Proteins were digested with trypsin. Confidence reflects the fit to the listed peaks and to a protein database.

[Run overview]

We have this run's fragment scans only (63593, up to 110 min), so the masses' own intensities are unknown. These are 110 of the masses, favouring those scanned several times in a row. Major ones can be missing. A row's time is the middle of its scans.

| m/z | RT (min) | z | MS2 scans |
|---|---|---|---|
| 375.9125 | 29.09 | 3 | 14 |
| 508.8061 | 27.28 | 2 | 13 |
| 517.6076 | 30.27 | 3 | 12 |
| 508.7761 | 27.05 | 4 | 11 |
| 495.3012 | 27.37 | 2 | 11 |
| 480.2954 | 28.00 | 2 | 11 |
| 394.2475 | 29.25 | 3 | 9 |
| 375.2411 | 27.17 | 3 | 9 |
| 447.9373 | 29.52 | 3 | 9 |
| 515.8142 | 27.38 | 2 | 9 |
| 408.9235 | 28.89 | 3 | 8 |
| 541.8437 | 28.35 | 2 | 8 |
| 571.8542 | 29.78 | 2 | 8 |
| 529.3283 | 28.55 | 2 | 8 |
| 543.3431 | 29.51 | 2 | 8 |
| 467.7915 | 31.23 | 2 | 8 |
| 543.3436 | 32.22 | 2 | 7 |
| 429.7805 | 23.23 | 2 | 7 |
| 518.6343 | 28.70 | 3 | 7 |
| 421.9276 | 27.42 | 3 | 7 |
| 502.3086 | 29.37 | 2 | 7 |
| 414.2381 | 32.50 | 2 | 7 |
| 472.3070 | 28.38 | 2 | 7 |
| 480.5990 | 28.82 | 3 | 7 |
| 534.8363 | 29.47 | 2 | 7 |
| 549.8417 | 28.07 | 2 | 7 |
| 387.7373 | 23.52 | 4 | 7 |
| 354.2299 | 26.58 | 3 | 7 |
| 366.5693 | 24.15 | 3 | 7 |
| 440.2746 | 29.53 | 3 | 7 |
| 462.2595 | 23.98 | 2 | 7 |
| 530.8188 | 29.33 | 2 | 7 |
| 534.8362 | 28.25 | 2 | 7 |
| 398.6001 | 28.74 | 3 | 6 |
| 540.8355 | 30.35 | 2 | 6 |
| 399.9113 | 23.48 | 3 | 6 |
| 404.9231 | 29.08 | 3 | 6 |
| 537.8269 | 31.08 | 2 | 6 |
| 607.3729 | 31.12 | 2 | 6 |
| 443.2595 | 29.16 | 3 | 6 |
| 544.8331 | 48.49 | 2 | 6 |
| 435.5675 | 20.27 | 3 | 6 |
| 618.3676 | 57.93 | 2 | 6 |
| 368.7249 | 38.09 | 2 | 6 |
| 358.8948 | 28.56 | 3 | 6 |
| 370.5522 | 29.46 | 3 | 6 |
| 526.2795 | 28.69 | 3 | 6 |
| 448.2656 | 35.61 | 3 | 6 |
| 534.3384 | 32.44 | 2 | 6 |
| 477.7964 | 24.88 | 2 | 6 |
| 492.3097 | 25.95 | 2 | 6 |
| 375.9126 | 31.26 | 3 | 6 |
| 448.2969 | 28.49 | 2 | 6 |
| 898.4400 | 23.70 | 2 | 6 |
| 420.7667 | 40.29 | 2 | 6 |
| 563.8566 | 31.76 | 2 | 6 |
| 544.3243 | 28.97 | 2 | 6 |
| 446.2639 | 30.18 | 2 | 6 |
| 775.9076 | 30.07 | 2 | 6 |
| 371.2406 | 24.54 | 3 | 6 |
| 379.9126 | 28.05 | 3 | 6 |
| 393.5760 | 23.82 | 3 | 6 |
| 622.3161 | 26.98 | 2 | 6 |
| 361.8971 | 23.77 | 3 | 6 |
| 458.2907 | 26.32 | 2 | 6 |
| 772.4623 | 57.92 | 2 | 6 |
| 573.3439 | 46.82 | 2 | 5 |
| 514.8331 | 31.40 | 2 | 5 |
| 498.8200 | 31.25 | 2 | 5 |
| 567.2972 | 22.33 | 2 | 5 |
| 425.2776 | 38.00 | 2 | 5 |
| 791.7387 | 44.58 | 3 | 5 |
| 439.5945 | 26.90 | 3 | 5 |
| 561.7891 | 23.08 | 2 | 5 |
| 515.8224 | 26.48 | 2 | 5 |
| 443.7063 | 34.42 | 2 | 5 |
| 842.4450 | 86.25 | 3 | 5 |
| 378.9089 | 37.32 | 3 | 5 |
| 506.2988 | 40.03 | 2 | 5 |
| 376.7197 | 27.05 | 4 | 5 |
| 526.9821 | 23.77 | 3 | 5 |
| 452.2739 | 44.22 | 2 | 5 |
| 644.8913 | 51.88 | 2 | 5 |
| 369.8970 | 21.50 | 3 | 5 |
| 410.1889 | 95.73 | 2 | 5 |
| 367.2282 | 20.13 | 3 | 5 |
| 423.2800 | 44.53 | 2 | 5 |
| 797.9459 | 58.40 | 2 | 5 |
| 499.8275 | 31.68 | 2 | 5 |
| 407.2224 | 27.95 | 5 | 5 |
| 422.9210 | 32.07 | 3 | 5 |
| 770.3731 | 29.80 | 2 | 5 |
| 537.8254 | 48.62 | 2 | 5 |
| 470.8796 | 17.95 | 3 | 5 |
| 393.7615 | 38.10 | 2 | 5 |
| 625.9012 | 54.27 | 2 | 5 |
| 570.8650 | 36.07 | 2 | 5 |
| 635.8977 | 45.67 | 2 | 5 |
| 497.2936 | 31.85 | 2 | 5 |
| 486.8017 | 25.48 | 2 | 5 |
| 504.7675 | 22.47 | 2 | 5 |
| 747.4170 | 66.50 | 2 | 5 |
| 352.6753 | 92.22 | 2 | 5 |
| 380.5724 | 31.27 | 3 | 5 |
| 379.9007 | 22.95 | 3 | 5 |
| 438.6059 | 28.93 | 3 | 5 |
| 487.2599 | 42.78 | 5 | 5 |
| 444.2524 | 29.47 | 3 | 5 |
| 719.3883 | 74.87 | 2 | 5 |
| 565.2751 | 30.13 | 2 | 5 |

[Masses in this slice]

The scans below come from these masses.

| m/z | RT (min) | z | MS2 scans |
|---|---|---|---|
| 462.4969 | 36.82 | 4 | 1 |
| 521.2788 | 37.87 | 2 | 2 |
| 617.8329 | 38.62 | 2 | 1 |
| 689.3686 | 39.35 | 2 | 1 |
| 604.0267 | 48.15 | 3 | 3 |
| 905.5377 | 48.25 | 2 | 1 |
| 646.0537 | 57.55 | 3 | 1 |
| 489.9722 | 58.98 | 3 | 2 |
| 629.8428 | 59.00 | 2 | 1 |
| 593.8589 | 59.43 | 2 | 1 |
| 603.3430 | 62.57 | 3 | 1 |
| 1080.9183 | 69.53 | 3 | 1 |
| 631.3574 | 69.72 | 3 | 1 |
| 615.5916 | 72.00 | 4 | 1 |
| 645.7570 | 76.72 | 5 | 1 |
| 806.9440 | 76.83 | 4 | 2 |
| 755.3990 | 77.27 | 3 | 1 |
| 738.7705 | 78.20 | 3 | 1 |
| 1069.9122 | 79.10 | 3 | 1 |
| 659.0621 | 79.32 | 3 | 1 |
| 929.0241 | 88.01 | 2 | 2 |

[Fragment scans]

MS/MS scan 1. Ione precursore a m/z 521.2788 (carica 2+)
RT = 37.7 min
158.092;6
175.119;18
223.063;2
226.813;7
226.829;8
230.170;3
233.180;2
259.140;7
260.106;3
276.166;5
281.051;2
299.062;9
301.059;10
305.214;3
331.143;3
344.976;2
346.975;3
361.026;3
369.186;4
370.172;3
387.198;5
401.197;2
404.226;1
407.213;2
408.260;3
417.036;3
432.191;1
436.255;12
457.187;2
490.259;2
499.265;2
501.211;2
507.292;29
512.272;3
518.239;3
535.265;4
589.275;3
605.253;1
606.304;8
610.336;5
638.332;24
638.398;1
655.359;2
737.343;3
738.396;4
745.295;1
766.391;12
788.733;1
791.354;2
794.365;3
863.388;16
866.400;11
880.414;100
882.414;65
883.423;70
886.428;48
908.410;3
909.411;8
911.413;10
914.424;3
Putative peptide: [+304.2071]-MAMASAR
How sure: about even, 50%
Competing matches: [+304.2071]-MMAASAR (less likely, 10%)
Peak labels (first sequence):
mz,ion
158.092,y1-NH3+
175.119,y1+
305.214,whole tag
387.198,y4-NH3+
404.226,y4+
408.260,a1+
436.255,b1+
507.292,b2+
512.272,precursor-H2O++
518.239,y5-NH3+
535.265,y5+
589.275,y6-NH3+
606.304,y6+
610.336,a3+
638.332,b3+

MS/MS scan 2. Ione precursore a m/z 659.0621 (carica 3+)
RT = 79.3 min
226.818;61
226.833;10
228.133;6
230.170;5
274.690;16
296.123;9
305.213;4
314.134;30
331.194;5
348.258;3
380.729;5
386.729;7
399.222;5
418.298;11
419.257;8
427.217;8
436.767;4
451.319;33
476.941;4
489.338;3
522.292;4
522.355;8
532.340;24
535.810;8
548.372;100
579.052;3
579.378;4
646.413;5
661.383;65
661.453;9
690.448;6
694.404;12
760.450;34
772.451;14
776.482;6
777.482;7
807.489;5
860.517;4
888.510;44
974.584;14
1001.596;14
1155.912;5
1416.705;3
Putative peptide: [+304.2071]-NIEVQLPTDLPK[+304.2071]
How sure: almost certain, 99%
Peak labels:
mz,ion
228.133,int(VQ)
274.690,y2++
296.123,int(PTD-H2O)
305.213,whole tag
314.134,int(PTD)
419.257,b1+
427.217,int(LPTD)
451.319,y1+
532.340,b2+
548.372,y2+
661.383,b3+
661.453,y3+
760.450,b4+
776.482,y4+
860.517,a5+
888.510,b5+
974.584,y6+
1001.596,b6+

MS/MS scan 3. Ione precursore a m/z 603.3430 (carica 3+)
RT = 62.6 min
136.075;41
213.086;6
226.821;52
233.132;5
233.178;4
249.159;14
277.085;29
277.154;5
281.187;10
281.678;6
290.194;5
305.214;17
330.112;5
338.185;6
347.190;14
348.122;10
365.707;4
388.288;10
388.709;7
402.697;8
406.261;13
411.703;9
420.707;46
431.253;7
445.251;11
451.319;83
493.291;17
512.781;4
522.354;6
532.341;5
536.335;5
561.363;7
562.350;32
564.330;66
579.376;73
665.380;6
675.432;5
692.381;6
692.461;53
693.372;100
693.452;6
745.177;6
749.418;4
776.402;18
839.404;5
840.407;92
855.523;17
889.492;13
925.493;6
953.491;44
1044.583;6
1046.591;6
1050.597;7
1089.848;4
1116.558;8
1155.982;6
Putative peptide: [+304.2071]-TSAEM[+15.9949]LYLQK[+304.2071]
How sure: almost certain, 99%
Peak labels:
mz,ion
136.075,imm. Y
249.159,int(LY-CO)
277.085,int(EM[+15.9949])
277.154,int(LY)
281.678,y2-NH3++
290.194,y2++
305.214,whole tag
330.112,int(AEM[+15.9949]-H2O)
348.122,int(AEM[+15.9949])
406.261,b1+
451.319,y1+
493.291,b2+
536.335,a3+
561.363,y2-H2O+
562.350,y2-NH3+
564.330,b3+
579.376,y2+
665.380,a4+
675.432,y3-NH3+
692.461,y3+
693.372,b4+
840.407,b5+
855.523,y4+
889.492,b6-CH4SO+
925.493,a6+
953.491,b6+
1116.558,b7+

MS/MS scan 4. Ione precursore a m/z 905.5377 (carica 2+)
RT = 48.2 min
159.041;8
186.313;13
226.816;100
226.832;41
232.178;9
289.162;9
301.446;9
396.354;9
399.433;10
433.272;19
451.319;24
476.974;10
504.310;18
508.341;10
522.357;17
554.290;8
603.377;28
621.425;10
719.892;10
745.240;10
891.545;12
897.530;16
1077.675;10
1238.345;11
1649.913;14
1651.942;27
Putative peptide: [+304.2071]-QAVNTTGNVVAK[+304.2071]
How sure: almost certain, 99%
Peak labels:
mz,ion
433.272,b1+
451.319,y1+
504.310,b2+
522.357,y2+
603.377,b3+
621.425,y3+

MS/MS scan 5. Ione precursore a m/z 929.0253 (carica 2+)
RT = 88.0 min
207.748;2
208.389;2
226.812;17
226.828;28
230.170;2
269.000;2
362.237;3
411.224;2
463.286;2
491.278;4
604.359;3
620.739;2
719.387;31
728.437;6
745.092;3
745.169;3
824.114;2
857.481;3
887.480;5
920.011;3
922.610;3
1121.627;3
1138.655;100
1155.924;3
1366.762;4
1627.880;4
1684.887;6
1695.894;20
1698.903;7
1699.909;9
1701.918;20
Putative peptide: [+304.2071]-GELDPALENLAAALR
How sure: almost certain, 99%
Peak labels:
mz,ion
362.237,b1+
411.224,int(PALE)
463.286,a2+
491.278,b2+
604.359,b3+
719.387,b4+
728.437,y7+
857.481,y8+
887.480,b6+
920.011,precursor-H2O++
1121.627,y11-NH3+
1138.655,y11+
1366.762,y13+

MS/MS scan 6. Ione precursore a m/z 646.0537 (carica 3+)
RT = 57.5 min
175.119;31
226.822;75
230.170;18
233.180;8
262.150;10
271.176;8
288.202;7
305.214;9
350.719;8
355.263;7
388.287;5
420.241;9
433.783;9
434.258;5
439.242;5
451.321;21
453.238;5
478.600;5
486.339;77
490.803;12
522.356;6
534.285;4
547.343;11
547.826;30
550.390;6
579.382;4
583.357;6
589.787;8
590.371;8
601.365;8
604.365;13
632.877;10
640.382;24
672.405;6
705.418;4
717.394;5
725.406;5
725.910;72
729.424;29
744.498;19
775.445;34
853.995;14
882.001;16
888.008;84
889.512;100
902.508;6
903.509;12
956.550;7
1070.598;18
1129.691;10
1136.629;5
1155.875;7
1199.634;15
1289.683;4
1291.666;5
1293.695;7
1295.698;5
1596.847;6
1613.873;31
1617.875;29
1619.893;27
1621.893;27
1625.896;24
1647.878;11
Putative peptide: [+304.2071]-K[+304.2071]ENNLGADVVLR
How sure: almost certain, 99%
Peak labels:
mz,ion
175.119,y1+
271.176,y2-NH3+
288.202,y2+
305.214,whole tag
433.783,b2++
486.339,y4+
490.803,b3++
547.826,b4++
583.357,y5-H2O+
601.365,y5+
604.365,b5++
632.877,b6++
640.382,precursor-NH3+++
672.405,y6+
717.394,b8-NH3++
725.910,b8++
729.424,y7+
775.445,b9++
956.550,y9+
1070.598,y10+
1199.634,y11+

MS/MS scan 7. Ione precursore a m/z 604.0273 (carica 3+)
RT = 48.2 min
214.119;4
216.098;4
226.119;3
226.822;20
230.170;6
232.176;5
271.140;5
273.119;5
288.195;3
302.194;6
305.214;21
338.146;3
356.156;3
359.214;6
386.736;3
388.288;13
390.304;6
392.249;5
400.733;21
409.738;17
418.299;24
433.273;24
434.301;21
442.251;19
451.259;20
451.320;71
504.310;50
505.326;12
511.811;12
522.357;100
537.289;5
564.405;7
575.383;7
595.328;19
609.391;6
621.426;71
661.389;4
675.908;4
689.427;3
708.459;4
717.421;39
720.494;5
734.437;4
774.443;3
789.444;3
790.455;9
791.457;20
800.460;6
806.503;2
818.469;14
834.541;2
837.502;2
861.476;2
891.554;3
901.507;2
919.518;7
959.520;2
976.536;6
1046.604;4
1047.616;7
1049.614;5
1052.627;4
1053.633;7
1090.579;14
Same neutral mass as scan 4, at another charge and at about the same time. Shared peaks include that scan's b1+, b2+, y1+, y2+ and y3+.
Putative peptide: [+304.2071]-QAVNTTGNVVAK[+304.2071]
How sure: almost certain, 99%
Peak labels:
mz,ion
214.119,int(VN)
216.098,int(NT)
271.140,int(GNV)
273.119,int(TGN)
305.214,whole tag
433.273,b1+
451.320,y1+
504.310,b2+
505.326,y2-NH3+
522.357,y2+
575.383,a3+
621.426,y3+
689.427,a4+
717.421,b4+
720.494,y4+
800.460,b5-H2O+
818.469,b5+
834.541,y5+
891.554,y6+
901.507,b6-H2O+
919.518,b6+
959.520,b7-NH3+
976.536,b7+
1090.579,b8+

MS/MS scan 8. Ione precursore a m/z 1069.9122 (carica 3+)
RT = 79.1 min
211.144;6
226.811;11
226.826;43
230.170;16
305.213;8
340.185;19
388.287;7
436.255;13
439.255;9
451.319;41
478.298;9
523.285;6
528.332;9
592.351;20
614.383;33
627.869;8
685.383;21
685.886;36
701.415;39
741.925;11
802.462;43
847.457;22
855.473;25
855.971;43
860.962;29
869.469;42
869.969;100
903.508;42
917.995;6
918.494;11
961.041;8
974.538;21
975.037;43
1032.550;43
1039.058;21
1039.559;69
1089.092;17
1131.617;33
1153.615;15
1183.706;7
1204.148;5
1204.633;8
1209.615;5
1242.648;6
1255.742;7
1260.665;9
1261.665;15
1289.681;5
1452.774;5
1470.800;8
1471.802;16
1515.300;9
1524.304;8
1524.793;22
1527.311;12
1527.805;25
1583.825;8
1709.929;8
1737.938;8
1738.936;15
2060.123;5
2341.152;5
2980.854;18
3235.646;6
Putative peptide: [+304.2071]-MSK[+304.2071]VEADLN[-17.0265]GTPIEVETTSYK[+304.2071]
How sure: more likely than not, 70%
Peak labels:
mz,ion
211.144,int(PI)
305.213,whole tag
340.185,int(PIE)
436.255,b1+
439.255,int(PIEV)
451.319,y1+
478.298,b3++
523.285,b2+
592.351,b5++
614.383,y2+
627.869,b6++
685.383,b7++
701.415,y3+
741.925,b8++
802.462,y4+
860.962,b11-NH3++
869.469,b11++
903.508,y5+
917.995,b12++
918.494,b12++ isotope
974.538,b13++
975.037,b13++ isotope
1032.550,y6+
1039.058,b14++
1131.617,y7+
1183.706,b5+
1242.648,y8-H2O+
1260.665,y8+
1470.800,y10+
1709.929,a11+
1737.938,b11+
1738.936,b11+ isotope

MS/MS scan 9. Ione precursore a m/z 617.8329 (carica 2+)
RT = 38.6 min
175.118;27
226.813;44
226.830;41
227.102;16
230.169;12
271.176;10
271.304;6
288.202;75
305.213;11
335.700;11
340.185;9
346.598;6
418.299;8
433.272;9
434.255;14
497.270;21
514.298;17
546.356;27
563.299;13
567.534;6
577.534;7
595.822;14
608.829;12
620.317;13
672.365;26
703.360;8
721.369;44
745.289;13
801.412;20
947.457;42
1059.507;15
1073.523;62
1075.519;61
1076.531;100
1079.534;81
Putative peptide: [+304.2071]-EQ[+0.9840]GTPEIR
How sure: almost certain, 99%
Peak labels:
mz,ion
175.118,y1+
271.176,y2-NH3+
288.202,y2+
305.213,whole tag
340.185,int(PEI)
434.255,b1+
497.270,y4-NH3+
514.298,y4+
563.299,b2+
608.829,precursor-H2O++
620.317,b3+
672.365,y6+
703.360,b4-H2O+
721.369,b4+
801.412,y7+
947.457,b6+

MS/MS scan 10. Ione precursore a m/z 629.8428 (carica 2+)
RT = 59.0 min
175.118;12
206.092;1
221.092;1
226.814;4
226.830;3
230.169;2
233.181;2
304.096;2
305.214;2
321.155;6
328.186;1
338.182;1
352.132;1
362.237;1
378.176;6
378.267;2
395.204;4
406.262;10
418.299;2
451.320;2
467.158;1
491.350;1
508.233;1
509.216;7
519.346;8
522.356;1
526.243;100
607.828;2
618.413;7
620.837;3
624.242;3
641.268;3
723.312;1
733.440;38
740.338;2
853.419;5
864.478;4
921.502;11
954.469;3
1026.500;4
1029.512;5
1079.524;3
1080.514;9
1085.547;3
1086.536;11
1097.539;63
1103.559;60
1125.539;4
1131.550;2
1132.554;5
Putative peptide: [+304.2071]-TIVDMGYR
How sure: almost certain, 99%
Peak labels:
mz,ion
175.118,y1+
221.092,int(GY)
304.096,int(DMG)
305.214,whole tag
321.155,y2-NH3+
328.186,int(IVD)
338.182,y2+
352.132,int(MGY)
378.176,y3-NH3+
378.267,a1+
395.204,y3+
406.262,b1+
467.158,int(DMGY)
491.350,a2+
508.233,y4-H2O+
509.216,y4-NH3+
519.346,b2+
526.243,y4+
618.413,b3+
620.837,precursor-H2O++
624.242,y5-NH3+
641.268,y5+
723.312,y6-NH3+
733.440,b4+
740.338,y6+
853.419,y7+
864.478,b5+
921.502,b6+

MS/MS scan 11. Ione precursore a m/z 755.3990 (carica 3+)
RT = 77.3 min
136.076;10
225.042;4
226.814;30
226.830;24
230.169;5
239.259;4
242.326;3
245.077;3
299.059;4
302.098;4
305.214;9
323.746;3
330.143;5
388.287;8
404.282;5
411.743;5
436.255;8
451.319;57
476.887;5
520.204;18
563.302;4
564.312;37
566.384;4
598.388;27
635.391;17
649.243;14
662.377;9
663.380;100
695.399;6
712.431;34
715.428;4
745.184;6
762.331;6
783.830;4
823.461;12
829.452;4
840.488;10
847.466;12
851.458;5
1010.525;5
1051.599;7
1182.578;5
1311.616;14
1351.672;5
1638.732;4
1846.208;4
Putative peptide: [+304.2071]-MQVPSYGDELQNFK[+304.2071]
How sure: almost certain, 99%
Peak labels:
mz,ion
136.076,imm. Y
245.077,int(DE)
302.098,int(GDE)
305.214,whole tag
436.255,b1+
451.319,y1+
520.204,int(PSYGD)
564.312,b2+
598.388,y2+
635.391,a3+
649.243,int(PSYGDE)
663.380,b3+
695.399,y3-NH3+
712.431,y3+
823.461,y4-NH3+
829.452,b5-H2O+
840.488,y4+
847.466,b5+
1010.525,b6+
1182.578,b8+
1311.616,b9+

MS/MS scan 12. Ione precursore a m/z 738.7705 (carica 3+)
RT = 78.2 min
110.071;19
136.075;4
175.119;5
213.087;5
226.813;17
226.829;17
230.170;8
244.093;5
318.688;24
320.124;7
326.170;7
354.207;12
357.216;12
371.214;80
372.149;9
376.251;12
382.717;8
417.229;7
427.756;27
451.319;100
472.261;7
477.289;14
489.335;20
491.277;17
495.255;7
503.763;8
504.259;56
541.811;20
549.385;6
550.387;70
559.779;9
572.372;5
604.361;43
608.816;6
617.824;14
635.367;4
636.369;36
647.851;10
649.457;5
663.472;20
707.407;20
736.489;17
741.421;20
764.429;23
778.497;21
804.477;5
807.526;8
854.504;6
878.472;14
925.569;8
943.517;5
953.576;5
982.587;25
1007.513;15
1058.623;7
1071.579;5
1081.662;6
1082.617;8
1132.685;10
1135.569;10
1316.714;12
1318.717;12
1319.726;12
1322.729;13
Putative peptide: [+304.2071]-GEIHIVEPDLASVVK[+304.2071]
How sure: almost certain, 99%
Peak labels:
mz,ion
110.071,imm. H
213.087,int(PD)
326.170,int(VEP)
371.214,b4++
427.756,b5++
451.319,y1+
477.289,b6++
491.277,b2+
541.811,b7++
550.387,y2+
604.361,b3+
647.851,b9++
649.457,y3+
736.489,y4+
741.421,b4+
807.526,y5+
854.504,b5+
953.576,b6+
1082.617,b7+
1132.685,y8+
Probable co-eluting peptide: [+304.2071]-ALM[+15.9949]AGNEQVGFDLVK[+304.2071] (3+, m/z 739.41): b2+ 489.335, b3+ 636.369, y3+ 663.472, b4+ 707.407, b5+ 764.429, y4+ 778.497, b6+ 878.472, y5+ 925.569, y6+ 982.587, b7+ 1007.513, y7+ 1081.662, b8+ 1135.569

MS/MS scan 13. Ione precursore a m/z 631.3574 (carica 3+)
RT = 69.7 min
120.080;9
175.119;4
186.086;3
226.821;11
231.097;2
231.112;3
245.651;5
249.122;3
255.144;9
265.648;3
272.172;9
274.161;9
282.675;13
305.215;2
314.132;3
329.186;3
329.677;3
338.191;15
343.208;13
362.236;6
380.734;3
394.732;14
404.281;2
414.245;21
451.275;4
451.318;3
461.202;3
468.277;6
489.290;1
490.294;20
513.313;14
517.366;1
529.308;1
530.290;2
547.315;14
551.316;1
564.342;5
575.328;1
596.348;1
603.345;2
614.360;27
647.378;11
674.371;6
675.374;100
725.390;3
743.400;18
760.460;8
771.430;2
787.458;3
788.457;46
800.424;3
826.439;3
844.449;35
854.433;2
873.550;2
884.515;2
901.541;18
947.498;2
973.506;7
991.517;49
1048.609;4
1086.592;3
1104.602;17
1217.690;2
Putative peptide: [+304.2071]-GQGQILFTETVAAPR
How sure: almost certain, 99%
Peak labels:
mz,ion
120.080,imm. F
175.119,y1+
186.086,int(QG)
231.097,int(TE)
231.112,int(FT-H2O)
249.122,int(FT)
255.144,y2-NH3+
272.172,y2+
305.215,whole tag
343.208,y3+
362.236,b1+
414.245,y4+
490.294,b2+
513.313,y5+
529.308,b3-H2O+
530.290,b3-NH3+
547.315,b3+
596.348,y6-H2O+
614.360,y6+
647.378,a4+
675.374,b4+
725.390,y7-H2O+
743.400,y7+
760.460,a5+
771.430,b5-NH3+
788.457,b5+
826.439,y8-H2O+
844.449,y8+
873.550,a6+
884.515,b6-NH3+
901.541,b6+
973.506,y9-H2O+
991.517,y9+
1048.609,b7+
1086.592,y10-H2O+
1104.602,y10+
1217.690,y11+

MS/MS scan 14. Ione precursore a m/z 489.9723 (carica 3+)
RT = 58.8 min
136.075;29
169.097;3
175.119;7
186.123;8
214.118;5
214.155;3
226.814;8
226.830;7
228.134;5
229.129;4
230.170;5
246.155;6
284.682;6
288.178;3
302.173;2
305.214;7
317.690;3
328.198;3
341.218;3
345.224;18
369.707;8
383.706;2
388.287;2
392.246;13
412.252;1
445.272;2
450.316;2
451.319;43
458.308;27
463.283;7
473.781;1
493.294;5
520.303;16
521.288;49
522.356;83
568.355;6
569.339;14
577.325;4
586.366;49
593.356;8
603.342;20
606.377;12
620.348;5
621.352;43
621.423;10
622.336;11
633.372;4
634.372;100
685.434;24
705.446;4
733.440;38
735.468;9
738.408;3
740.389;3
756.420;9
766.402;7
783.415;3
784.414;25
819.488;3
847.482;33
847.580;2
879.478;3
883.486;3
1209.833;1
Putative peptide: [+304.2071]-SELVNVAK[+304.2071]
How sure: almost certain, 99%
Peak labels:
mz,ion
186.123,int(VN-CO)
214.118,int(VN)
305.214,whole tag
392.246,b1+
451.319,y1+
493.294,a2+
521.288,b2+
522.356,y2+
606.377,a3+
621.423,y3+
634.372,b3+
705.446,a4+
733.440,b4+
735.468,y4+
819.488,a5+
847.482,b5+
Probable co-eluting peptide: [+304.2071]-SAGTYVQIVAR (3+, m/z 490.29): y1+ 175.119, y2+ 246.155, y3+ 345.224, y4+ 458.308, b2+ 463.283, b3+ 520.303, y5+ 586.366, b4+ 621.352, y6+ 685.434, b5+ 784.414, b6+ 883.486

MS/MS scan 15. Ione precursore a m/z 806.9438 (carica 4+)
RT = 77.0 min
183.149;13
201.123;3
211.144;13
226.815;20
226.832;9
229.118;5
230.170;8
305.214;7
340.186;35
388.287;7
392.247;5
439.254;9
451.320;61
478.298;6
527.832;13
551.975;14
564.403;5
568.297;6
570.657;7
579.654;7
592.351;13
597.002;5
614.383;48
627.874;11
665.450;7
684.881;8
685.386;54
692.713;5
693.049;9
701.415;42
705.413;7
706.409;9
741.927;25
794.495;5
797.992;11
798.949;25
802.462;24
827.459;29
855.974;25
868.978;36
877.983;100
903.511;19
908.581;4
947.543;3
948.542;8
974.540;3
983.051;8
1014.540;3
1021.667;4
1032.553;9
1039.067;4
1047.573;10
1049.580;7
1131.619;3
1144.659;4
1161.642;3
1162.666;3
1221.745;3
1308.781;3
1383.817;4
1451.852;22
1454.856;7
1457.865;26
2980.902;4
Putative peptide: [+304.2071]-MSK[+304.2071]VEADLNGTPIEVETTSYK[+304.2071]
How sure: almost certain, 98%
Peak labels:
mz,ion
183.149,int(PI-CO)
201.123,int(VE-CO)
211.144,int(PI)
229.118,int(VE)
305.214,whole tag
340.186,int(PIE)
439.254,int(PIEV)
451.320,y1+
478.298,b3++
527.832,b4++
568.297,y18++++
592.351,b5++
614.383,y2+
627.874,b6++
685.386,b7++
701.415,y3+
741.927,b8++
798.949,b9++
802.462,y4+
827.459,b10++
868.978,b11-H2O++
877.983,b11++
903.511,y5+
974.540,b13-NH3++
983.051,b13++
1014.540,y6-H2O+
1032.553,y6+
1039.067,b14-NH3++
1047.573,b14++
1131.619,y7+

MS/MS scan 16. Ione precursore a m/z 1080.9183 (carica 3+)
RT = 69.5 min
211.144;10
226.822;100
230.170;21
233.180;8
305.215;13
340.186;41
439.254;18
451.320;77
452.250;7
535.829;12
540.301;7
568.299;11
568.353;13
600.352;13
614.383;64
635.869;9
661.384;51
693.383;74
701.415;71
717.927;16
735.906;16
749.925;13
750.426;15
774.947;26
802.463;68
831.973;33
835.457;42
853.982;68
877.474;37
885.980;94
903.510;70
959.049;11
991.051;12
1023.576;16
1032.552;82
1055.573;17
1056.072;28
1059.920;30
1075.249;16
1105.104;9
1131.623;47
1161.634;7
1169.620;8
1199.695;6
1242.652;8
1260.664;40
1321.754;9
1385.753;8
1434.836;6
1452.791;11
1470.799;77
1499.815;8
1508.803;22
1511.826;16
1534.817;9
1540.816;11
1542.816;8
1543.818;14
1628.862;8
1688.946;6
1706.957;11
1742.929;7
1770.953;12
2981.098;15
Compared with scan 15, this peptide measures about 15.99 Da heavier. Shared peaks include scan 15's y1+, y2+, y3+, y4+, y5+, y6+ and y7+. Shifted by that mass, divided by the ion's charge: that scan's b4++ to 535.829, b5++ to 600.352, b6++ to 635.869, b7++ to 693.383, b8++ to 749.925.
Putative peptide: [+304.2071]-M[+15.9949]SK[+304.2071]VEADLNGTPIEVETTSYK[+304.2071]
How sure: almost certain, 99%
Peak labels:
mz,ion
211.144,int(PI)
305.215,whole tag
340.186,int(PIE)
439.254,int(PIEV)
451.320,y1+
452.250,b1+
535.829,b4++
568.299,int(PIEVE)
600.352,b5++
614.383,y2+
635.869,b6++
693.383,b7++
701.415,y3+
735.906,y10++
749.925,b8++
750.426,b8++ isotope
802.463,y4+
835.457,b10++
877.474,b11-NH3++
885.980,b11++
903.510,y5+
991.051,b13++
1032.552,y6+
1055.573,b14++
1056.072,b14++ isotope
1075.249,precursor-NH3+++
1105.104,b15++
1131.623,y7+
1169.620,b16++
1199.695,b5+
1242.652,y8-H2O+
1260.664,y8+
1321.754,b7-CH4SO+
1385.753,b7+
1434.836,b8-CH4SO+
1452.791,y10-H2O+
1470.799,y10+
1628.862,y12+
1706.957,b11-CH4SO+
1770.953,b11+

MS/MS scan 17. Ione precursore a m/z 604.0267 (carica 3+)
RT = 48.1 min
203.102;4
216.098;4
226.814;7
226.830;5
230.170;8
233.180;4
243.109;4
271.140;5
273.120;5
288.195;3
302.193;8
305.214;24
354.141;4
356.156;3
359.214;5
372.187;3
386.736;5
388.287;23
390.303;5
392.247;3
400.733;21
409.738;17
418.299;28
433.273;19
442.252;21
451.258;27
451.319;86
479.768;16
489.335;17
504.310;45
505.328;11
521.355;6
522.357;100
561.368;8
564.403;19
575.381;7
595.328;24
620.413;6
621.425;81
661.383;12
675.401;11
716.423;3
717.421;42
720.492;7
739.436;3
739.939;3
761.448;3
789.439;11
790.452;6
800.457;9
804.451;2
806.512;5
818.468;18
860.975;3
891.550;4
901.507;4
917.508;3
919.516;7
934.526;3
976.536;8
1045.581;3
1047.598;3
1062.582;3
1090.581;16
Same precursor as scan 7 and at about the same time. Recurring here: that scan's b6+, b7+, b8+, y1+, y2+, y3+, y4+ and y6+.
Putative peptide: [+304.2071]-QAVNTTGNVVAK[+304.2071]
How sure: almost certain, 99%
Peak labels:
mz,ion
203.102,int(TT)
216.098,int(NT)
271.140,int(GNV)
273.120,int(TGN)
305.214,whole tag
372.187,int(TGNV)
433.273,b1+
451.319,y1+
504.310,b2+
505.328,y2-NH3+
522.357,y2+
575.381,a3+
621.425,y3+
717.421,b4+
720.492,y4+
800.457,b5-H2O+
818.468,b5+
891.550,y6+
901.507,b6-H2O+
919.516,b6+
976.536,b7+
1062.582,a8+
1090.581,b8+

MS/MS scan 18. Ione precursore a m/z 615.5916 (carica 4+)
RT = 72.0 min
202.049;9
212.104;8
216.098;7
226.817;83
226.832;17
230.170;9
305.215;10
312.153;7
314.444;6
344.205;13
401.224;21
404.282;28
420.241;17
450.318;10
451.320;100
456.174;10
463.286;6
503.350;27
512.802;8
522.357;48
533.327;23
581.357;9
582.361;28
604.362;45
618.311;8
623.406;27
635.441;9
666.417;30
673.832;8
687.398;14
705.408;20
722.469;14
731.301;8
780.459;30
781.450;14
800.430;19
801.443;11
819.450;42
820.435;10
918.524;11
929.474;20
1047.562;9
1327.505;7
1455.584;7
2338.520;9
Putative peptide: [+304.2071]-VVYNPNEDQFVQVTAK[+304.2071]
How sure: almost certain, 99%
Peak labels:
mz,ion
305.215,whole tag
404.282,b1+
451.320,y1+
456.174,int(PNED)
503.350,b2+
522.357,y2+
623.406,y3+
666.417,b3+
722.469,y4+
731.301,int(PNEDQF)
780.459,b4+

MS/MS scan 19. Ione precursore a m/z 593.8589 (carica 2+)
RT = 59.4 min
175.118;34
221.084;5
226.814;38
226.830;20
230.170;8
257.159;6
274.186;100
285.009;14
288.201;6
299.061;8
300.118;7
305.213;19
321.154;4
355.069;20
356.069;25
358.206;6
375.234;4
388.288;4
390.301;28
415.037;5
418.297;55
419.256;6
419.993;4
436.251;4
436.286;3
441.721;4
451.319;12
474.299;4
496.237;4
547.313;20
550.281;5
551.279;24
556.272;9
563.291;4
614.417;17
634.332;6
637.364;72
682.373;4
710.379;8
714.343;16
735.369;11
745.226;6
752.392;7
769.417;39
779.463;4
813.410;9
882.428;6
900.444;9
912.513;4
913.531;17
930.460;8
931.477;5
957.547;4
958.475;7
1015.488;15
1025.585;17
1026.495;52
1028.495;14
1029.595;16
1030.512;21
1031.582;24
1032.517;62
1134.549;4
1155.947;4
Putative peptide: unknown

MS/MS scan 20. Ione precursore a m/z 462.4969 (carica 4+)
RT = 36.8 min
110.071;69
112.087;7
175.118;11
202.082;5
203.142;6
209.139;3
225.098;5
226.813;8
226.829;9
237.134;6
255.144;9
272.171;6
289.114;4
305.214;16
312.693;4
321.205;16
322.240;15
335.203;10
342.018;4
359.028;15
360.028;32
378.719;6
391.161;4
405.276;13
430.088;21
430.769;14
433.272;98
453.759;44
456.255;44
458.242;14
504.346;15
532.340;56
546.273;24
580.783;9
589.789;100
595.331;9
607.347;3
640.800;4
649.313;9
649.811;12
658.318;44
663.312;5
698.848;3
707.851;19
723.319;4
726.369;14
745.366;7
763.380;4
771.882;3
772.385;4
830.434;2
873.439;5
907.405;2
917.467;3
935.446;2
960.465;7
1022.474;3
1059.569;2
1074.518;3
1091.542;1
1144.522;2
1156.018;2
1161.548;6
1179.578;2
Putative peptide: [+304.2071]-QVHSNSFMRPSPR
How sure: almost certain, 99%
Peak labels:
mz,ion
110.071,imm. H
112.087,imm. R-NH3
175.118,y1+
202.082,int(SN)
209.139,int(VH-CO)
225.098,int(HS)
237.134,int(VH)
255.144,y2-NH3+
272.171,y2+
289.114,int(SNS)
305.214,whole tag
335.203,b3++
378.719,b4++
405.276,a1+
433.272,b1+
456.255,y4+
458.242,precursor-NH3++++
504.346,a2+
532.340,b2+
546.273,y9++
580.783,y10-H2O++
589.789,y10++
595.331,y5-NH3+
649.313,y11-H2O++
649.811,y11-NH3++
658.318,y11++
698.848,y12-H2O++
707.851,y12++
726.369,y6-NH3+
873.439,y7-NH3+
960.465,y8-NH3+
1074.518,y9-NH3+
1091.542,y9+
1161.548,y10-NH3+

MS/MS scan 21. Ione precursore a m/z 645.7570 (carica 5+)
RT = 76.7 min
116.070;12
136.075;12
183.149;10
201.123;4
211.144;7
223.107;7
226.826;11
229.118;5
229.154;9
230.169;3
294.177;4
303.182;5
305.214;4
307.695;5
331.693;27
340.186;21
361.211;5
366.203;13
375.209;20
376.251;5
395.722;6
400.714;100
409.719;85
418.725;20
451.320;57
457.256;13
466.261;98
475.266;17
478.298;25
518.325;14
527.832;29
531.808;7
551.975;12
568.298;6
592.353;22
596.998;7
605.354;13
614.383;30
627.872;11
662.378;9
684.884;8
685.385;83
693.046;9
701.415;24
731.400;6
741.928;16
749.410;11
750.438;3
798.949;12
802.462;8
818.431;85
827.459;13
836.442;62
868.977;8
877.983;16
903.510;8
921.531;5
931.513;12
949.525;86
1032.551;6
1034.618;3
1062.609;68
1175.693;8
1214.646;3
Same neutral mass as scan 15, at another charge and at about the same time. Recurring here: scan 15's b10++, b11++, y1+, y2+, y3+, y4+, y5+ and y6+.
Putative peptide: [+304.2071]-MSK[+304.2071]VEADLNGTPIEVETTSYK[+304.2071]
How sure: almost certain, 99%
Peak labels:
mz,ion
136.075,imm. Y
305.214,whole tag
307.695,y2++
340.186,int(PIE)
451.320,y1+
478.298,b3++
527.832,b4++
568.298,int(PIEVE)
592.353,b5++
614.383,y2+
627.872,b6++
685.385,b7++
701.415,y3+
741.928,b8++
798.949,b9++
802.462,y4+
827.459,b10++
868.977,b11-H2O++
877.983,b11++
903.510,y5+
1032.551,y6+
Probable co-eluting peptide: [+304.2071]-ATQGSSLLIP (2+, m/z 645.88): y1+ 116.070, y2+ 229.154, b3+ 605.354, b4+ 662.378, b5+ 749.410, b6+ 836.442, b7+ 949.525, b8+ 1062.609, b9+ 1175.693

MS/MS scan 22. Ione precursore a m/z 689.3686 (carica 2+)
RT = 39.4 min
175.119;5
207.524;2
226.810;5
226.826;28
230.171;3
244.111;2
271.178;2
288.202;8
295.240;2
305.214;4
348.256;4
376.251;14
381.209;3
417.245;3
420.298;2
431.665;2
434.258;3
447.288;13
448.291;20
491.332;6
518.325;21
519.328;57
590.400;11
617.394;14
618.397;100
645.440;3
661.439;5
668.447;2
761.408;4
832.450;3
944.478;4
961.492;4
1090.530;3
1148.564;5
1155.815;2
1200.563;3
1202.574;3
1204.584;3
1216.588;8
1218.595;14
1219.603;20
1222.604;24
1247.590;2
Putative peptide: [+304.2071]-EQQAAEELR
How sure: highly likely, 90%
Peak labels:
mz,ion
175.119,y1+
271.178,y2-NH3+
288.202,y2+
305.214,whole tag
417.245,y3+
434.258,b1+
761.408,b4+
832.450,b5+
944.478,y8+
961.492,b6+
1090.530,b7+

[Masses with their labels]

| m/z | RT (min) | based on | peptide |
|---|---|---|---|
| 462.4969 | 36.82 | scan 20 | [+304.2071]-QVHSNSFMRPSPR |
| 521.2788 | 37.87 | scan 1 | [+304.2071]-MAMASAR (only a guess) |
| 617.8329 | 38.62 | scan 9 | [+304.2071]-EQ[+0.9840]GTPEIR |
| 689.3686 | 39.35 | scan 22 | [+304.2071]-EQQAAEELR |
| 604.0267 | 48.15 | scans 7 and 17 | [+304.2071]-QAVNTTGNVVAK[+304.2071] |
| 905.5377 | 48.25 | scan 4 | [+304.2071]-QAVNTTGNVVAK[+304.2071] |
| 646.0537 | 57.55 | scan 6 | [+304.2071]-K[+304.2071]ENNLGADVVLR |
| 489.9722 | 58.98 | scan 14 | [+304.2071]-SELVNVAK[+304.2071] |
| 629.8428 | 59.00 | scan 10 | [+304.2071]-TIVDMGYR |
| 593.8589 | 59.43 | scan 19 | unlabelled |
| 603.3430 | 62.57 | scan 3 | [+304.2071]-TSAEM[+15.9949]LYLQK[+304.2071] |
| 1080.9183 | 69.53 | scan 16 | [+304.2071]-M[+15.9949]SK[+304.2071]VEADLNGTPIEVETTSYK[+304.2071] |
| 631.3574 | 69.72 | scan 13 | [+304.2071]-GQGQILFTETVAAPR |
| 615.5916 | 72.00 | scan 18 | [+304.2071]-VVYNPNEDQFVQVTAK[+304.2071] |
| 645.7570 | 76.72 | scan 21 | [+304.2071]-MSK[+304.2071]VEADLNGTPIEVETTSYK[+304.2071] |
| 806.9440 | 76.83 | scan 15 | [+304.2071]-MSK[+304.2071]VEADLNGTPIEVETTSYK[+304.2071] |
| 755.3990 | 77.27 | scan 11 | [+304.2071]-MQVPSYGDELQNFK[+304.2071] |
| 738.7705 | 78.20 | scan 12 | [+304.2071]-GEIHIVEPDLASVVK[+304.2071] |
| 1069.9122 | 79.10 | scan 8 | [+304.2071]-MSK[+304.2071]VEADLN[-17.0265]GTPIEVETTSYK[+304.2071] (uncertain) |
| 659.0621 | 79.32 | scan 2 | [+304.2071]-NIEVQLPTDLPK[+304.2071] |
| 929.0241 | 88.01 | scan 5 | [+304.2071]-GELDPALENLAAALR |